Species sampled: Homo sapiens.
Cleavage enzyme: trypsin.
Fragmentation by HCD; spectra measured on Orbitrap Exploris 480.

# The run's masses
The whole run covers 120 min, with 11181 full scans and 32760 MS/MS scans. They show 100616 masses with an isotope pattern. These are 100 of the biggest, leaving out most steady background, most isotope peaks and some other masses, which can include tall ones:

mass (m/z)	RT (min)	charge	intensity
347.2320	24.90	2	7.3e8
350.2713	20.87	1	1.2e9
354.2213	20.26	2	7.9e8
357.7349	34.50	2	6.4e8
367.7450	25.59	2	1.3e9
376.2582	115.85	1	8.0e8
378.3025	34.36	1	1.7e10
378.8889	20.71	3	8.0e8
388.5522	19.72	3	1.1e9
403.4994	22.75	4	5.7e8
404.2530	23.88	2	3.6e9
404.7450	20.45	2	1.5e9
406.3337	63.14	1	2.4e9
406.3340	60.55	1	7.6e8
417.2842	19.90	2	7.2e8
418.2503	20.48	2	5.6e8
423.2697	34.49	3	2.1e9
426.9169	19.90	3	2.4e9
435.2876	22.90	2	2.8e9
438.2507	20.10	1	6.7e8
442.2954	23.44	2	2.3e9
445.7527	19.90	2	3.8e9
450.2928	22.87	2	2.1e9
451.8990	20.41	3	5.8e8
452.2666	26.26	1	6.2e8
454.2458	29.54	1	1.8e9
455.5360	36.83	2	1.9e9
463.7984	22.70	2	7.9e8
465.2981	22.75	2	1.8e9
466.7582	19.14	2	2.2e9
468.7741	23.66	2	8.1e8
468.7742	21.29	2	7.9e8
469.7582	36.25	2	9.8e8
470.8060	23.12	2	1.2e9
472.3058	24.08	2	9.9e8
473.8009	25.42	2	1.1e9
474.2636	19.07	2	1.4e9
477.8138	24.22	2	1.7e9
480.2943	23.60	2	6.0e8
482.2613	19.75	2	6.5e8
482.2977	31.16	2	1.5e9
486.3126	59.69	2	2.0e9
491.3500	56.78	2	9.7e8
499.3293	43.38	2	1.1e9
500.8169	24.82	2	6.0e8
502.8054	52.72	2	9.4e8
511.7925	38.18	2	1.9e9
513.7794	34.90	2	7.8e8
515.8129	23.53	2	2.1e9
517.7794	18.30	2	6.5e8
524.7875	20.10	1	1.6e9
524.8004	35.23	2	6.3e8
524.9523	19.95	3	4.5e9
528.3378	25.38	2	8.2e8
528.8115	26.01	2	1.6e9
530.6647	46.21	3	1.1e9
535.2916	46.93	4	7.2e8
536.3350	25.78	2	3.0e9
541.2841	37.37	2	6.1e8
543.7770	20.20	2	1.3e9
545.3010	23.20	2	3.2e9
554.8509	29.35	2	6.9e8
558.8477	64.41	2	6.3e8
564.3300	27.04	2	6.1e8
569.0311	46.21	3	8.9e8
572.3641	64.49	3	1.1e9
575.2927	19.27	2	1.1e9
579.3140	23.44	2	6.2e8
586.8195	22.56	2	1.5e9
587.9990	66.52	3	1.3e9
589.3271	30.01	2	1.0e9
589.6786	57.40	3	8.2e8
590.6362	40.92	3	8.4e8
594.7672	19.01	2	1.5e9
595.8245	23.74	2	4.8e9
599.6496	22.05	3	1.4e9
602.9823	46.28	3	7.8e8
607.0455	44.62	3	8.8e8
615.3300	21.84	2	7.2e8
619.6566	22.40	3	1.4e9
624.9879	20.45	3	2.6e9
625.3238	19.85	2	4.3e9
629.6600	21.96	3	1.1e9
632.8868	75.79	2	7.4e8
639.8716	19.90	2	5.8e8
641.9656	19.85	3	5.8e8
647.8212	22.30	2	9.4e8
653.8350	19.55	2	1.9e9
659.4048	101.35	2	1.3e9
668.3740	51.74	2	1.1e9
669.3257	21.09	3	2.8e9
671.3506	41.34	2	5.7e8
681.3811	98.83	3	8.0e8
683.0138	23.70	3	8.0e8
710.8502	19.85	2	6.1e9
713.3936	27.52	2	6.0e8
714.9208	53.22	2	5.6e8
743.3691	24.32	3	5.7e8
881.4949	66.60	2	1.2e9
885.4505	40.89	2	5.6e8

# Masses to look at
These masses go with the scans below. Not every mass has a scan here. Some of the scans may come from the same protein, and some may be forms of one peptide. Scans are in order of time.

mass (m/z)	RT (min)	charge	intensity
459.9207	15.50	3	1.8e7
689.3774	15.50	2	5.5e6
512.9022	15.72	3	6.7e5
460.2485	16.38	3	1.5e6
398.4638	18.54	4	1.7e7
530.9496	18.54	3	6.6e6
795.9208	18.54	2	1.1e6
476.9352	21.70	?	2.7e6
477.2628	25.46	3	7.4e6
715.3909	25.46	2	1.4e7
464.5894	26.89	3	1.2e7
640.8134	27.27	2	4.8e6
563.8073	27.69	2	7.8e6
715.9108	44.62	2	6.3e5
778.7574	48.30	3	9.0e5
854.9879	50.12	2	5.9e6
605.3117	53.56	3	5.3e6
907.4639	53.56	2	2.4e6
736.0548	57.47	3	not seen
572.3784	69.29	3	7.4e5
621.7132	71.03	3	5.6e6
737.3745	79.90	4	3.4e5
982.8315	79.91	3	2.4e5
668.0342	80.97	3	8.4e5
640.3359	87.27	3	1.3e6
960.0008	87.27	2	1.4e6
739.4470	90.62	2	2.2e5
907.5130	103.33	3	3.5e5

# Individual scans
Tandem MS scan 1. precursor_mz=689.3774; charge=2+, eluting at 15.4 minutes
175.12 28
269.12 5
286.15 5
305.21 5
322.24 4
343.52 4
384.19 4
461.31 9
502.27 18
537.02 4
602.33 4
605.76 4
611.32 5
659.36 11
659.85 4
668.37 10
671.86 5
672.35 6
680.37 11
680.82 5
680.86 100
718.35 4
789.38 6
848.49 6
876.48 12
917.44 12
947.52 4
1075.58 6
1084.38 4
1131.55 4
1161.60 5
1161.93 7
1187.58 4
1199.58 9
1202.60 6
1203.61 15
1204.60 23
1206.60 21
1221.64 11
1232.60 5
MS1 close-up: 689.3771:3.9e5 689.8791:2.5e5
Peak identities: 175.12: y1 | 502.27: y4 | 718.35: y6 | 789.38: y7 | 917.44: y8 | 461.31: b1 | 876.48: b5 | 947.52: b6 | 1075.58: b7 | 602.33: b8++ | 286.15: y2-NH3 | 848.49: a5 | 680.37: p-H2O++ | 680.86: p-NH3++ | 305.21: intact tag
Putative peptide: (tmtpro)-RQASEAQQR (very high)
Source protein: Laminin subunit beta-2 (LAMB2, P55268)

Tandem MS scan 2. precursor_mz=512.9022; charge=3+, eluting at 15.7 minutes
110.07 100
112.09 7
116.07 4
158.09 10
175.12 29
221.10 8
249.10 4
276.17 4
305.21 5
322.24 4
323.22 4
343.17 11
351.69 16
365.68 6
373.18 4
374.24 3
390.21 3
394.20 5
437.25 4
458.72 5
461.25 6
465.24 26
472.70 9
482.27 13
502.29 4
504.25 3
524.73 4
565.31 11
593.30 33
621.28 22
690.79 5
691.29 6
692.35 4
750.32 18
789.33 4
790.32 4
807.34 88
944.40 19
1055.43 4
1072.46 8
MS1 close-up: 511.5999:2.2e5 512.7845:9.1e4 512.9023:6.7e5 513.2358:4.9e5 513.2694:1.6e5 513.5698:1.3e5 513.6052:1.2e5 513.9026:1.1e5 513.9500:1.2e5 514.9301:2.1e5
Peak identities: 175.12: y1 | 276.17: y2 | 390.21: y3 | 461.25: y4 | 621.28: y5 | 750.32: y6 | 807.34: y7 | 944.40: y8 | 472.70: y8++ | 1072.46: y9 | 465.24: b1 | 593.30: b2 | 365.68: b3++ | 394.20: b4++ | 458.72: b5++ | 158.09: y1-NH3 | 373.18: y3-NH3 | 789.33: y7-H2O | 790.32: y7-NH3 | 1055.43: y9-NH3 | 437.25: a1 | 565.31: a2 | 110.07: imm H | 112.09: imm R-NH3 | 305.21: intact tag
Putative peptide: (tmtpro)-C(cam)QHGEC(cam)ANTR (very high)
Source protein: Latent-transforming growth factor beta-binding protein 4 (LTBP4, Q8N2S1)

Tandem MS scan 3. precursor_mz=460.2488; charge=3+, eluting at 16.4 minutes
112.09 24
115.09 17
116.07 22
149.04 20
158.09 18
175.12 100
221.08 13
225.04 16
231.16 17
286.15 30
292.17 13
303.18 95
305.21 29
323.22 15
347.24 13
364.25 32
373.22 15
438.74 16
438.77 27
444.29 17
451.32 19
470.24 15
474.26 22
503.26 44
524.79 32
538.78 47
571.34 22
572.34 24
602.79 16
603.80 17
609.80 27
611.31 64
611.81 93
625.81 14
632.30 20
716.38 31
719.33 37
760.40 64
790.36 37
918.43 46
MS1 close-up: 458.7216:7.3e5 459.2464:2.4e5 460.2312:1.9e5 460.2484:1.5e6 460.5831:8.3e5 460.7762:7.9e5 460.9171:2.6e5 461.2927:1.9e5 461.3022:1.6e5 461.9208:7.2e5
Against scan 1, this peptide measures about 0.98 Da heavier. The peaks in common include scan 1's y1. Moved by the same mass: that scan's y4 to 503.26, y6 to 719.33, y7 to 790.36, y8 to 918.43.
Peak identities: 175.12: y1 | 303.18: y2 | 503.26: y4 | 632.30: y5 | 719.33: y6 | 790.36: y7 | 918.43: y8 | 231.16: b1++ | 438.74: b5++ | 474.26: b6++ | 538.78: b7++ | 158.09: y1-NH3 | 286.15: y2-NH3 | 572.34: b2-NH3 | 112.09: imm R-NH3 | 305.21: intact tag
Putative peptide: (tmtpro)-RQASEAQ(deam)QR (very high)
Source protein: Laminin subunit beta-2 (LAMB2, P55268)

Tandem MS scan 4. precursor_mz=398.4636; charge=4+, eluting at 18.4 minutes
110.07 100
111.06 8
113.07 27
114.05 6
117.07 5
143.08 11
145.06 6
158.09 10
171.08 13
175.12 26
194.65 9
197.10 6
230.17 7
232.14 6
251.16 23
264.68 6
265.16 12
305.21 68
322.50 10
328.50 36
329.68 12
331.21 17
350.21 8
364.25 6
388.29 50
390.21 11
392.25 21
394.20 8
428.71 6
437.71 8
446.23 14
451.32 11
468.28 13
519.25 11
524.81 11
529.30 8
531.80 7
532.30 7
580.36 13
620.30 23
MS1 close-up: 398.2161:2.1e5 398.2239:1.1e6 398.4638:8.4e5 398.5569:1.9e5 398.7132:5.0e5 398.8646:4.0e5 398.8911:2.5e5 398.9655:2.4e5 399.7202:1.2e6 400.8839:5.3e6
Peak identities: 580.36: y2 | 392.25: b1 | 529.30: b2 | 265.16: b2++ | 329.68: b3++ | 394.20: b4++ | 437.71: b5++ | 350.21: y3-H2O++ | 428.71: b5-H2O++ | 364.25: a1 | 110.07: imm H | 305.21: intact tag
Putative peptide: (tmtpro)-SHEESHK(tmtpro)E (very high)
Source protein: Protein S100-A8 (S100A8, P05109)

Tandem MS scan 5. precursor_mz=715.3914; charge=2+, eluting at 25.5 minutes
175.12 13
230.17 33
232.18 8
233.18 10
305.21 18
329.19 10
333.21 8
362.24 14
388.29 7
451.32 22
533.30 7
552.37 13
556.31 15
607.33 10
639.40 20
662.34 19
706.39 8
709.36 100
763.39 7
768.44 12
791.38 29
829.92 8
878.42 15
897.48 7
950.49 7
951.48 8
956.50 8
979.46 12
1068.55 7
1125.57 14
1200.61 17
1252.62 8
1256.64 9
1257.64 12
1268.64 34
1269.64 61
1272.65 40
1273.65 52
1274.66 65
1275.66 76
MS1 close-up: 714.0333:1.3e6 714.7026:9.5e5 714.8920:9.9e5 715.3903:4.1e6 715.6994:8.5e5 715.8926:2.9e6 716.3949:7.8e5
Peak identities: 451.32: y1 | 552.37: y2 | 639.40: y3 | 768.44: y4 | 897.48: y5 | 1068.55: y7 | 362.24: b1 | 533.30: b3 | 662.34: b4 | 791.38: b5 | 878.42: b6 | 979.46: b7 | 763.39: a5 | 706.39: p-H2O++ | 305.21: intact tag
Putative peptide: (tmtpro)-GGNEESTK(tmtpro) (very high)
Source protein: Superoxide dismutase [Cu-Zn] (SOD1, P00441)

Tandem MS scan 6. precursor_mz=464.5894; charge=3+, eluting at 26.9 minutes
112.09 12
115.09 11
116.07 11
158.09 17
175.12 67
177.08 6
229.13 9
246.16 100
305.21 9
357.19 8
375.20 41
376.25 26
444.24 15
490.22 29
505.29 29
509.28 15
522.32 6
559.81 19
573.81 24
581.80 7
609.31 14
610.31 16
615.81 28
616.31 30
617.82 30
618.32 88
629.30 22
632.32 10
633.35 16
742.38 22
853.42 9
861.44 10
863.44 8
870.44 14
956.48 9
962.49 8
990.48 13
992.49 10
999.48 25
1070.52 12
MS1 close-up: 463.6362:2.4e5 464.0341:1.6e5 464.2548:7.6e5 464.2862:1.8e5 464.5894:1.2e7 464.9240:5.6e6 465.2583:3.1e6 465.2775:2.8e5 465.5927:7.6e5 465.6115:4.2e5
Peak identities: 175.12: y1 | 246.16: y2 | 375.20: y3 | 490.22: y4 | 444.24: y7++ | 376.25: b1 | 505.29: b2 | 633.35: b3 | 509.28: b6++ | 573.81: b7++ | 158.09: y1-NH3 | 229.13: y2-NH3 | 357.19: y3-H2O | 629.30: y5-NH3 | 742.38: y6-NH3 | 870.44: y7-NH3 | 999.48: y8-NH3 | 112.09: imm R-NH3 | 305.21: intact tag
Putative peptide: (tmtpro)-AEQLRDEAR (very high)
Source protein: Laminin subunit beta-2 (LAMB2, P55268)

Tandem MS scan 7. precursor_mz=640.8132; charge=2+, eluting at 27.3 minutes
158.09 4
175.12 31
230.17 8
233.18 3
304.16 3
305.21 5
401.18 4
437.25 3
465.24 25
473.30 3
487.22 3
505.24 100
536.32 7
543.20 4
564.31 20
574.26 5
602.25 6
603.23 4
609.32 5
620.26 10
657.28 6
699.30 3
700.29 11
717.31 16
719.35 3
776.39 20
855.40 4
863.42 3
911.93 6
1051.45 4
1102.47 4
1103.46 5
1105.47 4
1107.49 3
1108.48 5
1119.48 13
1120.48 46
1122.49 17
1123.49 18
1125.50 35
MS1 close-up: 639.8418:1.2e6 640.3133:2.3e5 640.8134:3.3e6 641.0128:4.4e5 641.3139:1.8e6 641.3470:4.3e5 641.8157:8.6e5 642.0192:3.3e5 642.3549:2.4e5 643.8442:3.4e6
Peak identities: 175.12: y1 | 304.16: y2 | 505.24: y4 | 620.26: y5 | 717.31: y6 | 465.24: b1 | 564.31: b2 | 776.39: b4 | 863.42: b5 | 158.09: y1-NH3 | 401.18: y3-NH3 | 487.22: y4-H2O | 602.25: y5-H2O | 603.23: y5-NH3 | 699.30: y6-H2O | 700.29: y6-NH3 | 437.25: a1 | 536.32: a2 | 543.20: PN(deam)SNE internal | 305.21: intact tag
Putative peptide: (tmtpro)-C(cam)VPN(deam)SNER (very high)
Source protein: Lactotransferrin (LTF, P02788)

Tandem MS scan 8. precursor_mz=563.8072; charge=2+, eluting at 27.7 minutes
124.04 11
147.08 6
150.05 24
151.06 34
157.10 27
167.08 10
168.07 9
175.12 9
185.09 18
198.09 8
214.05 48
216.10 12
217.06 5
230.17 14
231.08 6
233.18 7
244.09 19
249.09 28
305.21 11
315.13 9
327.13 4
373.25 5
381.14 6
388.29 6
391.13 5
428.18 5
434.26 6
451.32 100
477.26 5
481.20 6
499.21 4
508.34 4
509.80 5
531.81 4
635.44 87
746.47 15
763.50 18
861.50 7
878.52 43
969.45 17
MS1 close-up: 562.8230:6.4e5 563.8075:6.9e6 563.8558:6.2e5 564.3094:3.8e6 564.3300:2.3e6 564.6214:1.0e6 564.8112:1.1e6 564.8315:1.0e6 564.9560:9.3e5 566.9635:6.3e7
Peak identities: 451.32: y1 | 635.44: y3 | 763.50: y4 | 878.52: y5 | 249.09: b2 | 746.47: y4-NH3 | 861.50: y5-NH3 | 185.09: b2-CH4SO | 231.08: b2-H2O | 428.18: b4-CH4SO | 499.21: b5-CH4SO | 531.81: p-CH4SO++ | 216.10: DQ-CO internal | 244.09: DQ internal | 315.13: DQA internal | 391.13: M(ox)DQ internal | 305.21: intact tag
Putative peptide: TM(ox)DQALK(tmtpro) (very high)
Source protein: Isoform 2 of Tropomyosin beta chain (TPM2, P07951-2) (or a close relative)

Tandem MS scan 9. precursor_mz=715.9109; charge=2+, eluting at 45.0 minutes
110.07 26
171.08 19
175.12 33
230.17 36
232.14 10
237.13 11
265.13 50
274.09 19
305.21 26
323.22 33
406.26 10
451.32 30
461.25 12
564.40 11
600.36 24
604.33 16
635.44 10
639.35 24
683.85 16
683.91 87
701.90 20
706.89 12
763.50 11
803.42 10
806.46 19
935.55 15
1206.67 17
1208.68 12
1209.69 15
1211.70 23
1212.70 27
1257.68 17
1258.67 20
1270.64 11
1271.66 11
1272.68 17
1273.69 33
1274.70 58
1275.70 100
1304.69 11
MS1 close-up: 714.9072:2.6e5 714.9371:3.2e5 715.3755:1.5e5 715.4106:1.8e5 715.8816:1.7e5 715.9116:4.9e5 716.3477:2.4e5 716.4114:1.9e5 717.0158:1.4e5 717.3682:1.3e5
Compared with scan 8, this peptide measures about 304.21 Da heavier. Shared peaks include scan 8's y1, y3 and y4.
Peak identities: 451.32: y1 | 564.40: y2 | 635.44: y3 | 763.50: y4 | 406.26: b1 | 604.33: b3-CH4SO | 803.42: b5-CH4SO | 683.91: p-CH4SO++ | 305.21: intact tag
Putative peptide: (tmtpro)-TM(ox)DQALK(tmtpro) (high)
Source protein: Isoform 2 of Tropomyosin beta chain (TPM2, P07951-2) (or a close relative)

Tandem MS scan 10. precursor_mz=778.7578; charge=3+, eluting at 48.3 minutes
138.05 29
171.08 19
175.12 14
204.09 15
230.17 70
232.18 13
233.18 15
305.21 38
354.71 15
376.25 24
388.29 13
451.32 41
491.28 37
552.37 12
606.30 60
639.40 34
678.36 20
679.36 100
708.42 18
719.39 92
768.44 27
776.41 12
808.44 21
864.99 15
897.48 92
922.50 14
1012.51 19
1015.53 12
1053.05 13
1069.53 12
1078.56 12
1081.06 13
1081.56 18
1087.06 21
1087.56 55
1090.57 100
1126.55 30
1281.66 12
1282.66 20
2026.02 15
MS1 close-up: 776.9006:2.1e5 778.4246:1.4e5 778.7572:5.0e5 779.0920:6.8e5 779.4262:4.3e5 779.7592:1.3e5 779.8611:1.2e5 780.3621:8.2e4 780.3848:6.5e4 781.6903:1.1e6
Compared with scan 5, the neutral mass is about 904.48 Da heavier. Recurring here: that scan's y1, y2, y3, y4 and y5.
Peak identities: 451.32: y1 | 552.37: y2 | 639.40: y3 | 768.44: y4 | 897.48: y5 | 1012.51: y6 | 1069.53: y7 | 1126.55: y8 | 808.44: y10++ | 864.99: y11++ | 922.50: y12++ | 376.25: b1 | 491.28: b2 | 606.30: b3 | 719.39: b4 | 776.41: b5 | 305.21: intact tag
Putative peptide: (tmtpro)-ADDLGK(tmtpro)GGN(deam)EESTK(tmtpro) (very high)
Source protein: Superoxide dismutase [Cu-Zn] (SOD1, P00441)

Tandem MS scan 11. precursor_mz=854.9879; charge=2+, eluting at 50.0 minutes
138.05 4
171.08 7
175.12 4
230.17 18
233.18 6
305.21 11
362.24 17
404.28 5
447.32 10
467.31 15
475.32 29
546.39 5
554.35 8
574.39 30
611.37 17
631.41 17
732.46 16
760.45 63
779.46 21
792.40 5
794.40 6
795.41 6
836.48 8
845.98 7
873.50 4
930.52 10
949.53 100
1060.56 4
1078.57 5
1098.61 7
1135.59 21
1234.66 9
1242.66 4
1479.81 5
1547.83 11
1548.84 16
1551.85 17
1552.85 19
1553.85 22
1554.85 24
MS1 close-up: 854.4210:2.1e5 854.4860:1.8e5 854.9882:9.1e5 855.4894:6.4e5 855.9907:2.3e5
Peak identities: -
Putative peptide: no peptide assigned

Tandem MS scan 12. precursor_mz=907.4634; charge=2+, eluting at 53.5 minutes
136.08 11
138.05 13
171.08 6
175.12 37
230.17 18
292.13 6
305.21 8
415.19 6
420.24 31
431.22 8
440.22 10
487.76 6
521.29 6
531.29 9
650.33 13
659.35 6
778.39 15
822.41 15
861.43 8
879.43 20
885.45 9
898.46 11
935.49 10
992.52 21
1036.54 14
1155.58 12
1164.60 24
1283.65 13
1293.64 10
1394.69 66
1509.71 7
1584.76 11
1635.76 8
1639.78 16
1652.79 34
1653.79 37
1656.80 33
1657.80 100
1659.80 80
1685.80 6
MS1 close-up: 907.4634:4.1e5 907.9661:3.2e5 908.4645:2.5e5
Peak identities: 175.12: y1 | 531.29: y4 | 659.35: y5 | 822.41: y6 | 935.49: y7 | 1036.54: y8 | 1164.60: y9 | 1293.64: y10 | 1394.69: y11 | 420.24: b1 | 521.29: b2 | 650.33: b3 | 778.39: b4 | 879.43: b5 | 992.52: b6 | 1155.58: b7 | 1283.65: b8 | 415.19: y3-NH3 | 861.43: b5-H2O | 898.46: p-H2O++ | 292.13: YQ internal | 136.08: imm Y | 305.21: intact tag
Putative peptide: (tmtpro)-DTEQTLYQVQER (very high)
Source protein: Laminin subunit beta-2 (LAMB2, P55268)

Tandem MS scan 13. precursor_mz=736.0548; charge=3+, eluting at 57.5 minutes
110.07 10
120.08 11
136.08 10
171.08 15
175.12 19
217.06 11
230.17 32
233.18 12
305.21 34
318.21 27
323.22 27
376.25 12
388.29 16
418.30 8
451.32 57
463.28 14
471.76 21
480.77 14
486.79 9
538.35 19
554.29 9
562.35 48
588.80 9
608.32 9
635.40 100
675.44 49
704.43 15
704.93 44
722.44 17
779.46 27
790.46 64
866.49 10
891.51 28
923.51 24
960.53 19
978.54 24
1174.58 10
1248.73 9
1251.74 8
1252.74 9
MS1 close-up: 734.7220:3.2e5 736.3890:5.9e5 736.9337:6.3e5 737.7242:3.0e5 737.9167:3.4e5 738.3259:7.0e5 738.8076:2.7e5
Peak identities: 451.32: y1 | 538.35: y2 | 635.40: y3 | 318.21: y3++ | 722.44: y4 | 779.46: y5 | 866.49: y6 | 923.51: y7 | 376.25: b1 | 463.28: b2 | 562.35: b3 | 675.44: b4 | 790.46: b5 | 891.51: b6 | 978.54: b7 | 704.43: y4-H2O | 960.53: b7-H2O | 305.21: intact tag
Putative peptide: (tmtpro)-ASVLDTSM(ox)SAGSGSPSK(tmtpro) (very high)
Source protein: LIM and calponin homology domains-containing protein 1 (LIMCH1, Q9UPQ0)

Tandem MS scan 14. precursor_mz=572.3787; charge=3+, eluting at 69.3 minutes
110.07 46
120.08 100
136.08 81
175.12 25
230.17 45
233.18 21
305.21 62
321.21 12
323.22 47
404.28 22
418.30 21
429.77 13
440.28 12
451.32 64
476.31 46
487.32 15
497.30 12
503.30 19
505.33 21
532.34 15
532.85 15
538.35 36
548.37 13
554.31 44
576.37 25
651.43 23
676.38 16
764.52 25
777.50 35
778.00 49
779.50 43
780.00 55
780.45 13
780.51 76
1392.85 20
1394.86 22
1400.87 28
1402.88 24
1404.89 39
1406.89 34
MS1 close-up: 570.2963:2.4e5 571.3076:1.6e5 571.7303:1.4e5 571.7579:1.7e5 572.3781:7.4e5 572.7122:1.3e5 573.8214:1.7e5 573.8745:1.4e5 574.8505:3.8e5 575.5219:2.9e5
Peak identities: 451.32: y1 | 538.35: y2 | 651.43: y3 | 764.52: y4 | 404.28: b1 | 476.31: b3++ | 532.85: b4++ | 305.21: intact tag
Putative peptide: (tmtpro)-VK(tmtpro)DILSK(tmtpro) (very high)
Source protein: Protein FAM98B (FAM98B, Q52LJ0)

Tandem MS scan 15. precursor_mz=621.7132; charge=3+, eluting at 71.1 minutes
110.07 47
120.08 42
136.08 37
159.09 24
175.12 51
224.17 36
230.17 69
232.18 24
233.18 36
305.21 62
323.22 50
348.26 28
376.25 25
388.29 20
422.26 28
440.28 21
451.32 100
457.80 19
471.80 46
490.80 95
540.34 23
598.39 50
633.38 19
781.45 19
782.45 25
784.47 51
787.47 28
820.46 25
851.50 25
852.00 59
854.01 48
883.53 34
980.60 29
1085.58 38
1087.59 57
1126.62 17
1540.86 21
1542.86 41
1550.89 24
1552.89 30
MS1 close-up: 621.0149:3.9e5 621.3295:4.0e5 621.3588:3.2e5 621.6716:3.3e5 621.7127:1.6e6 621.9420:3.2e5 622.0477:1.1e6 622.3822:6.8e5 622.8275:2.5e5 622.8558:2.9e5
Peak identities: 451.32: y1 | 598.39: y2 | 784.47: y3 | 883.53: y4 | 1126.62: y7 | 980.60: b4 | 490.80: b4++ | 540.34: b5++ | 633.38: b6++ | 120.08: imm F | 159.09: imm W | 305.21: intact tag
Putative peptide: (tmtpro)-K(tmtpro)GADVWFK(tmtpro) (very high)
Source protein: Protein S100-A8 (S100A8, P05109)

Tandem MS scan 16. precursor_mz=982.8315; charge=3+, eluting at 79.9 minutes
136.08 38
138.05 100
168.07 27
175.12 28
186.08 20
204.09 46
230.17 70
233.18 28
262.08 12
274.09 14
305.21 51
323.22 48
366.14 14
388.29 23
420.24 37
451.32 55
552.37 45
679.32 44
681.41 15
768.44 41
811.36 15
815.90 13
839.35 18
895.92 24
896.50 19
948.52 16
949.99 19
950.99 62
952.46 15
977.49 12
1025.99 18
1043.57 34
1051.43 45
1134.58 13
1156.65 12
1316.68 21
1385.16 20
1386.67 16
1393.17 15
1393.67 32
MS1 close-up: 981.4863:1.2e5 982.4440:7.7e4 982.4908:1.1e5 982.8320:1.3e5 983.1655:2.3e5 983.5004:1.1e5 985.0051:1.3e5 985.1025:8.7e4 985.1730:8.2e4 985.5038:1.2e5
Peak identities: 451.32: y1 | 552.37: y2 | 681.41: y3 | 768.44: y4 | 896.50: y5 | 1043.57: y6 | 1156.65: y7 | 1316.68: y8 | 948.52: y10++ | 1134.58: y13++ | 420.24: b1 | 679.32: b4 | 839.35: b5 | 1051.43: b7 | 815.90: b9++ | 895.92: b10++ | 952.46: b11++ | 1025.99: b12++ | 811.36: a5 | 305.21: intact tag
Putative peptide: (tmtpro)-N(deam)GSDC(cam)PDK(tmtpro)FC(cam)LFQSETK(tmtpro) (very high)
Source protein: Lactotransferrin (LTF, P02788)

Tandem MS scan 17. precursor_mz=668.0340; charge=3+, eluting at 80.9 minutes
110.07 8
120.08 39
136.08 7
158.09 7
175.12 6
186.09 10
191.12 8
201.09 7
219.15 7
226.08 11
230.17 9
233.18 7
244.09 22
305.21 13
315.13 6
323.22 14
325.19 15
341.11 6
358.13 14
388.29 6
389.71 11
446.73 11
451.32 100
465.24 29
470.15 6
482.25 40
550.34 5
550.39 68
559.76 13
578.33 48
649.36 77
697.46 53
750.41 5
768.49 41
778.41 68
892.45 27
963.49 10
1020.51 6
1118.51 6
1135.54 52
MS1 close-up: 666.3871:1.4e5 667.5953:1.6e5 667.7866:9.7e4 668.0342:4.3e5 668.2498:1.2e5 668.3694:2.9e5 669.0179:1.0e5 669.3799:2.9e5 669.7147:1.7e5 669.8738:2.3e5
Peak identities: 451.32: y1 | 550.39: y2 | 697.46: y3 | 768.49: y4 | 465.24: b1 | 578.33: b2 | 649.36: b3 | 778.41: b4 | 892.45: b5 | 963.49: b6 | 1020.51: b7 | 1135.54: b8 | 1118.51: b8-NH3 | 550.34: a2 | 750.41: a4 | 158.09: NA-CO internal | 186.09: NA internal | 201.09: AE internal | 226.08: EN-H2O internal | 244.09: EN internal | 315.13: AEN internal | 358.13: NAGD internal | 120.08: imm F | 305.21: intact tag
Putative peptide: (tmtpro)-C(cam)LAENAGDVAFVK(tmtpro) (very high)
Source protein: Lactotransferrin (LTF, P02788)

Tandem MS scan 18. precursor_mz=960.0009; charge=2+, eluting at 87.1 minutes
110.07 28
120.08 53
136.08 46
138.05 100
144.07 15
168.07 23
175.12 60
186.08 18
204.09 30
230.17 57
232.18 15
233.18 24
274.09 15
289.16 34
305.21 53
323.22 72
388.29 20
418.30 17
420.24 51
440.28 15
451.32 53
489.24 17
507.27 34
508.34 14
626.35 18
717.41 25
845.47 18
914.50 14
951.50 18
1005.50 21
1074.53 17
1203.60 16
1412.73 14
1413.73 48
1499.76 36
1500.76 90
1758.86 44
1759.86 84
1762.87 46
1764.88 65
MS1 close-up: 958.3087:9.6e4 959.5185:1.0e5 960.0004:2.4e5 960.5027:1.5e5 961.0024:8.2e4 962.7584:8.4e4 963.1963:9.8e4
Peak identities: 175.12: y1 | 289.16: y2 | 489.24: y4 | 914.50: y8 | 1074.53: y9 | 1412.73: y12 | 1499.76: y13 | 420.24: b1 | 507.27: b2 | 717.41: b4 | 845.47: b5 | 1005.50: b6 | 1413.73: b10-NH3 | 305.21: intact tag
Putative peptide: (tmtpro)-DSPIQC(cam)IQAIAENR (very high)
Source protein: Lactotransferrin (LTF, P02788)

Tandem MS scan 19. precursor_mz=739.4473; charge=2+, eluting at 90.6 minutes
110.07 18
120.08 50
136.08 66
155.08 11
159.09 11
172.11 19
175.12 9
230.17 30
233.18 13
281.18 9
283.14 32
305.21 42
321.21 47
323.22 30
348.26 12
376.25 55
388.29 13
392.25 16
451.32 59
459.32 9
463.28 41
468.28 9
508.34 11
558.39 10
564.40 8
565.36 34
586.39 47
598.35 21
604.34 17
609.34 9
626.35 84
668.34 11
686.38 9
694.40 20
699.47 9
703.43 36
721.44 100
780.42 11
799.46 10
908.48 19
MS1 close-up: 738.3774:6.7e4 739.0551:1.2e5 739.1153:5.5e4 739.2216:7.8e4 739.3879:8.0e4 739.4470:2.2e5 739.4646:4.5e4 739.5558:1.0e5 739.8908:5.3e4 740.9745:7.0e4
Peak identities: 451.32: y1 | 468.28: b1 | 686.38: b3 | 799.46: b4 | 120.08: imm F | 136.08: imm Y | 305.21: intact tag
Putative peptide: (tmtpro)-YAFLLDK(tmtpro) (high)
Source protein: Proto-oncogene vav (VAV1, P15498)

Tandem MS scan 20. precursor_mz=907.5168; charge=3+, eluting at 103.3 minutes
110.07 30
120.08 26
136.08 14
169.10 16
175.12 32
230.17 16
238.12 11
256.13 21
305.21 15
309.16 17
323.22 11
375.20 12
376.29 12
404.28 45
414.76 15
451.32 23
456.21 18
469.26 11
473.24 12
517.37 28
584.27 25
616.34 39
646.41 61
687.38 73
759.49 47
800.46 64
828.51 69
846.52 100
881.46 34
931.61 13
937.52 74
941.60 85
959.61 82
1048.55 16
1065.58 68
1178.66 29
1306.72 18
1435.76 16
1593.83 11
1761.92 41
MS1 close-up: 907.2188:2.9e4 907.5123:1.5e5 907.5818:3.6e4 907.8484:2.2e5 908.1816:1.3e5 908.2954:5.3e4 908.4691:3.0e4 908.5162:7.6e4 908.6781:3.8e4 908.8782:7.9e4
Peak identities: 175.12: y1 | 375.20: y3 | 616.34: y6 | 687.38: y7 | 800.46: y8 | 937.52: y9 | 469.26: y9++ | 1065.58: y10 | 1178.66: y11 | 1306.72: y12 | 1435.76: y13 | 1593.83: y15 | 1761.92: y17 | 881.46: y17++ | 404.28: b1 | 517.37: b2 | 646.41: b3 | 759.49: b4 | 846.52: b5 | 959.61: b6 | 1048.55: y10-NH3 | 828.51: b5-H2O | 941.60: b6-H2O | 376.29: a1 | 931.61: a6 | 169.10: PA internal | 238.12: PAS-H2O internal | 256.13: PAS internal | 456.21: PASAE internal | 584.27: PASAEQ internal | 110.07: imm H | 305.21: intact tag
Putative peptide: (tmtpro)-VLELSIPASAEQIQHLAGAIAER (high)
Source protein: Laminin subunit beta-2 (LAMB2, P55268)

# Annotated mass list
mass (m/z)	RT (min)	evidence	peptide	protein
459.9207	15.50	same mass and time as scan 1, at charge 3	(tmtpro)-RQASEAQQR	LAMB2
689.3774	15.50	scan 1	(tmtpro)-RQASEAQQR	LAMB2
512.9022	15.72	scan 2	(tmtpro)-C(cam)QHGEC(cam)ANTR	LTBP4
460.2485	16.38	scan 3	(tmtpro)-RQASEAQ(deam)QR	LAMB2
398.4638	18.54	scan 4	(tmtpro)-SHEESHK(tmtpro)E	S100A8
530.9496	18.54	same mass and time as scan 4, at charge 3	(tmtpro)-SHEESHK(tmtpro)E	S100A8
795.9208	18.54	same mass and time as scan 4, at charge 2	(tmtpro)-SHEESHK(tmtpro)E	S100A8
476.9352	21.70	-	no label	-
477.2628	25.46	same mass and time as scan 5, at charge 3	(tmtpro)-GGNEESTK(tmtpro)	SOD1
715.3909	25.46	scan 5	(tmtpro)-GGNEESTK(tmtpro)	SOD1
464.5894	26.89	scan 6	(tmtpro)-AEQLRDEAR	LAMB2
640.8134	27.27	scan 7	(tmtpro)-C(cam)VPN(deam)SNER	LTF
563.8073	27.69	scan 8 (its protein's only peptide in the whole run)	TM(ox)DQALK(tmtpro)	TPM2 (or a close relative) (rests on one peptide)
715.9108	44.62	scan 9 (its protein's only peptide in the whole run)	(tmtpro)-TM(ox)DQALK(tmtpro)	TPM2 (or a close relative) (rests on one peptide)
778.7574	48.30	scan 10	(tmtpro)-ADDLGK(tmtpro)GGN(deam)EESTK(tmtpro)	SOD1
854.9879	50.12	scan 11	no label	-
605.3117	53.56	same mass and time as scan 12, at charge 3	(tmtpro)-DTEQTLYQVQER	LAMB2
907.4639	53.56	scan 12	(tmtpro)-DTEQTLYQVQER	LAMB2
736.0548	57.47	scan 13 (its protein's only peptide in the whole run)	(tmtpro)-ASVLDTSM(ox)SAGSGSPSK(tmtpro)	LIMCH1 (rests on one peptide)
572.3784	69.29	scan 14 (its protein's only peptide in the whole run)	(tmtpro)-VK(tmtpro)DILSK(tmtpro)	FAM98B (rests on one peptide)
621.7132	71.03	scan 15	(tmtpro)-K(tmtpro)GADVWFK(tmtpro)	S100A8
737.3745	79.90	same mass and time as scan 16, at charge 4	(tmtpro)-N(deam)GSDC(cam)PDK(tmtpro)FC(cam)LFQSETK(tmtpro)	LTF
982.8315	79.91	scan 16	(tmtpro)-N(deam)GSDC(cam)PDK(tmtpro)FC(cam)LFQSETK(tmtpro)	LTF
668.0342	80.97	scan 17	(tmtpro)-C(cam)LAENAGDVAFVK(tmtpro)	LTF
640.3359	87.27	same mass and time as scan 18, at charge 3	(tmtpro)-DSPIQC(cam)IQAIAENR	LTF
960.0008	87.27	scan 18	(tmtpro)-DSPIQC(cam)IQAIAENR	LTF
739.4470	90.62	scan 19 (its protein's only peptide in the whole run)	(tmtpro)-YAFLLDK(tmtpro)	VAV1 (rests on one peptide)
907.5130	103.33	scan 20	(tmtpro)-VLELSIPASAEQIQHLAGAIAER	LAMB2

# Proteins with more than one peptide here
- Scans 1, 3, 6, 12 and 20: 4 peptides of Laminin subunit beta-2 (LAMB2, P55268). These scans cover residues 1482-1490, 1540-1562, 1634-1645 and 1731-1739 of its 1798 residues.
- Scans 4 and 15: 2 peptides of Protein S100-A8 (S100A8, P05109). These scans cover residues 49-56 and 86-93 of its 93 residues.
- Scans 5 and 10: 2 peptides of Superoxide dismutase [Cu-Zn] (SOD1, P00441). These scans cover residues 124-137 of its 154 residues.
- Scans 7, 16, 17 and 18: 4 peptides of Lactotransferrin (LTF, P02788). These scans cover residues 59-72, 536-543, 553-565 and 642-658 of its 710 residues.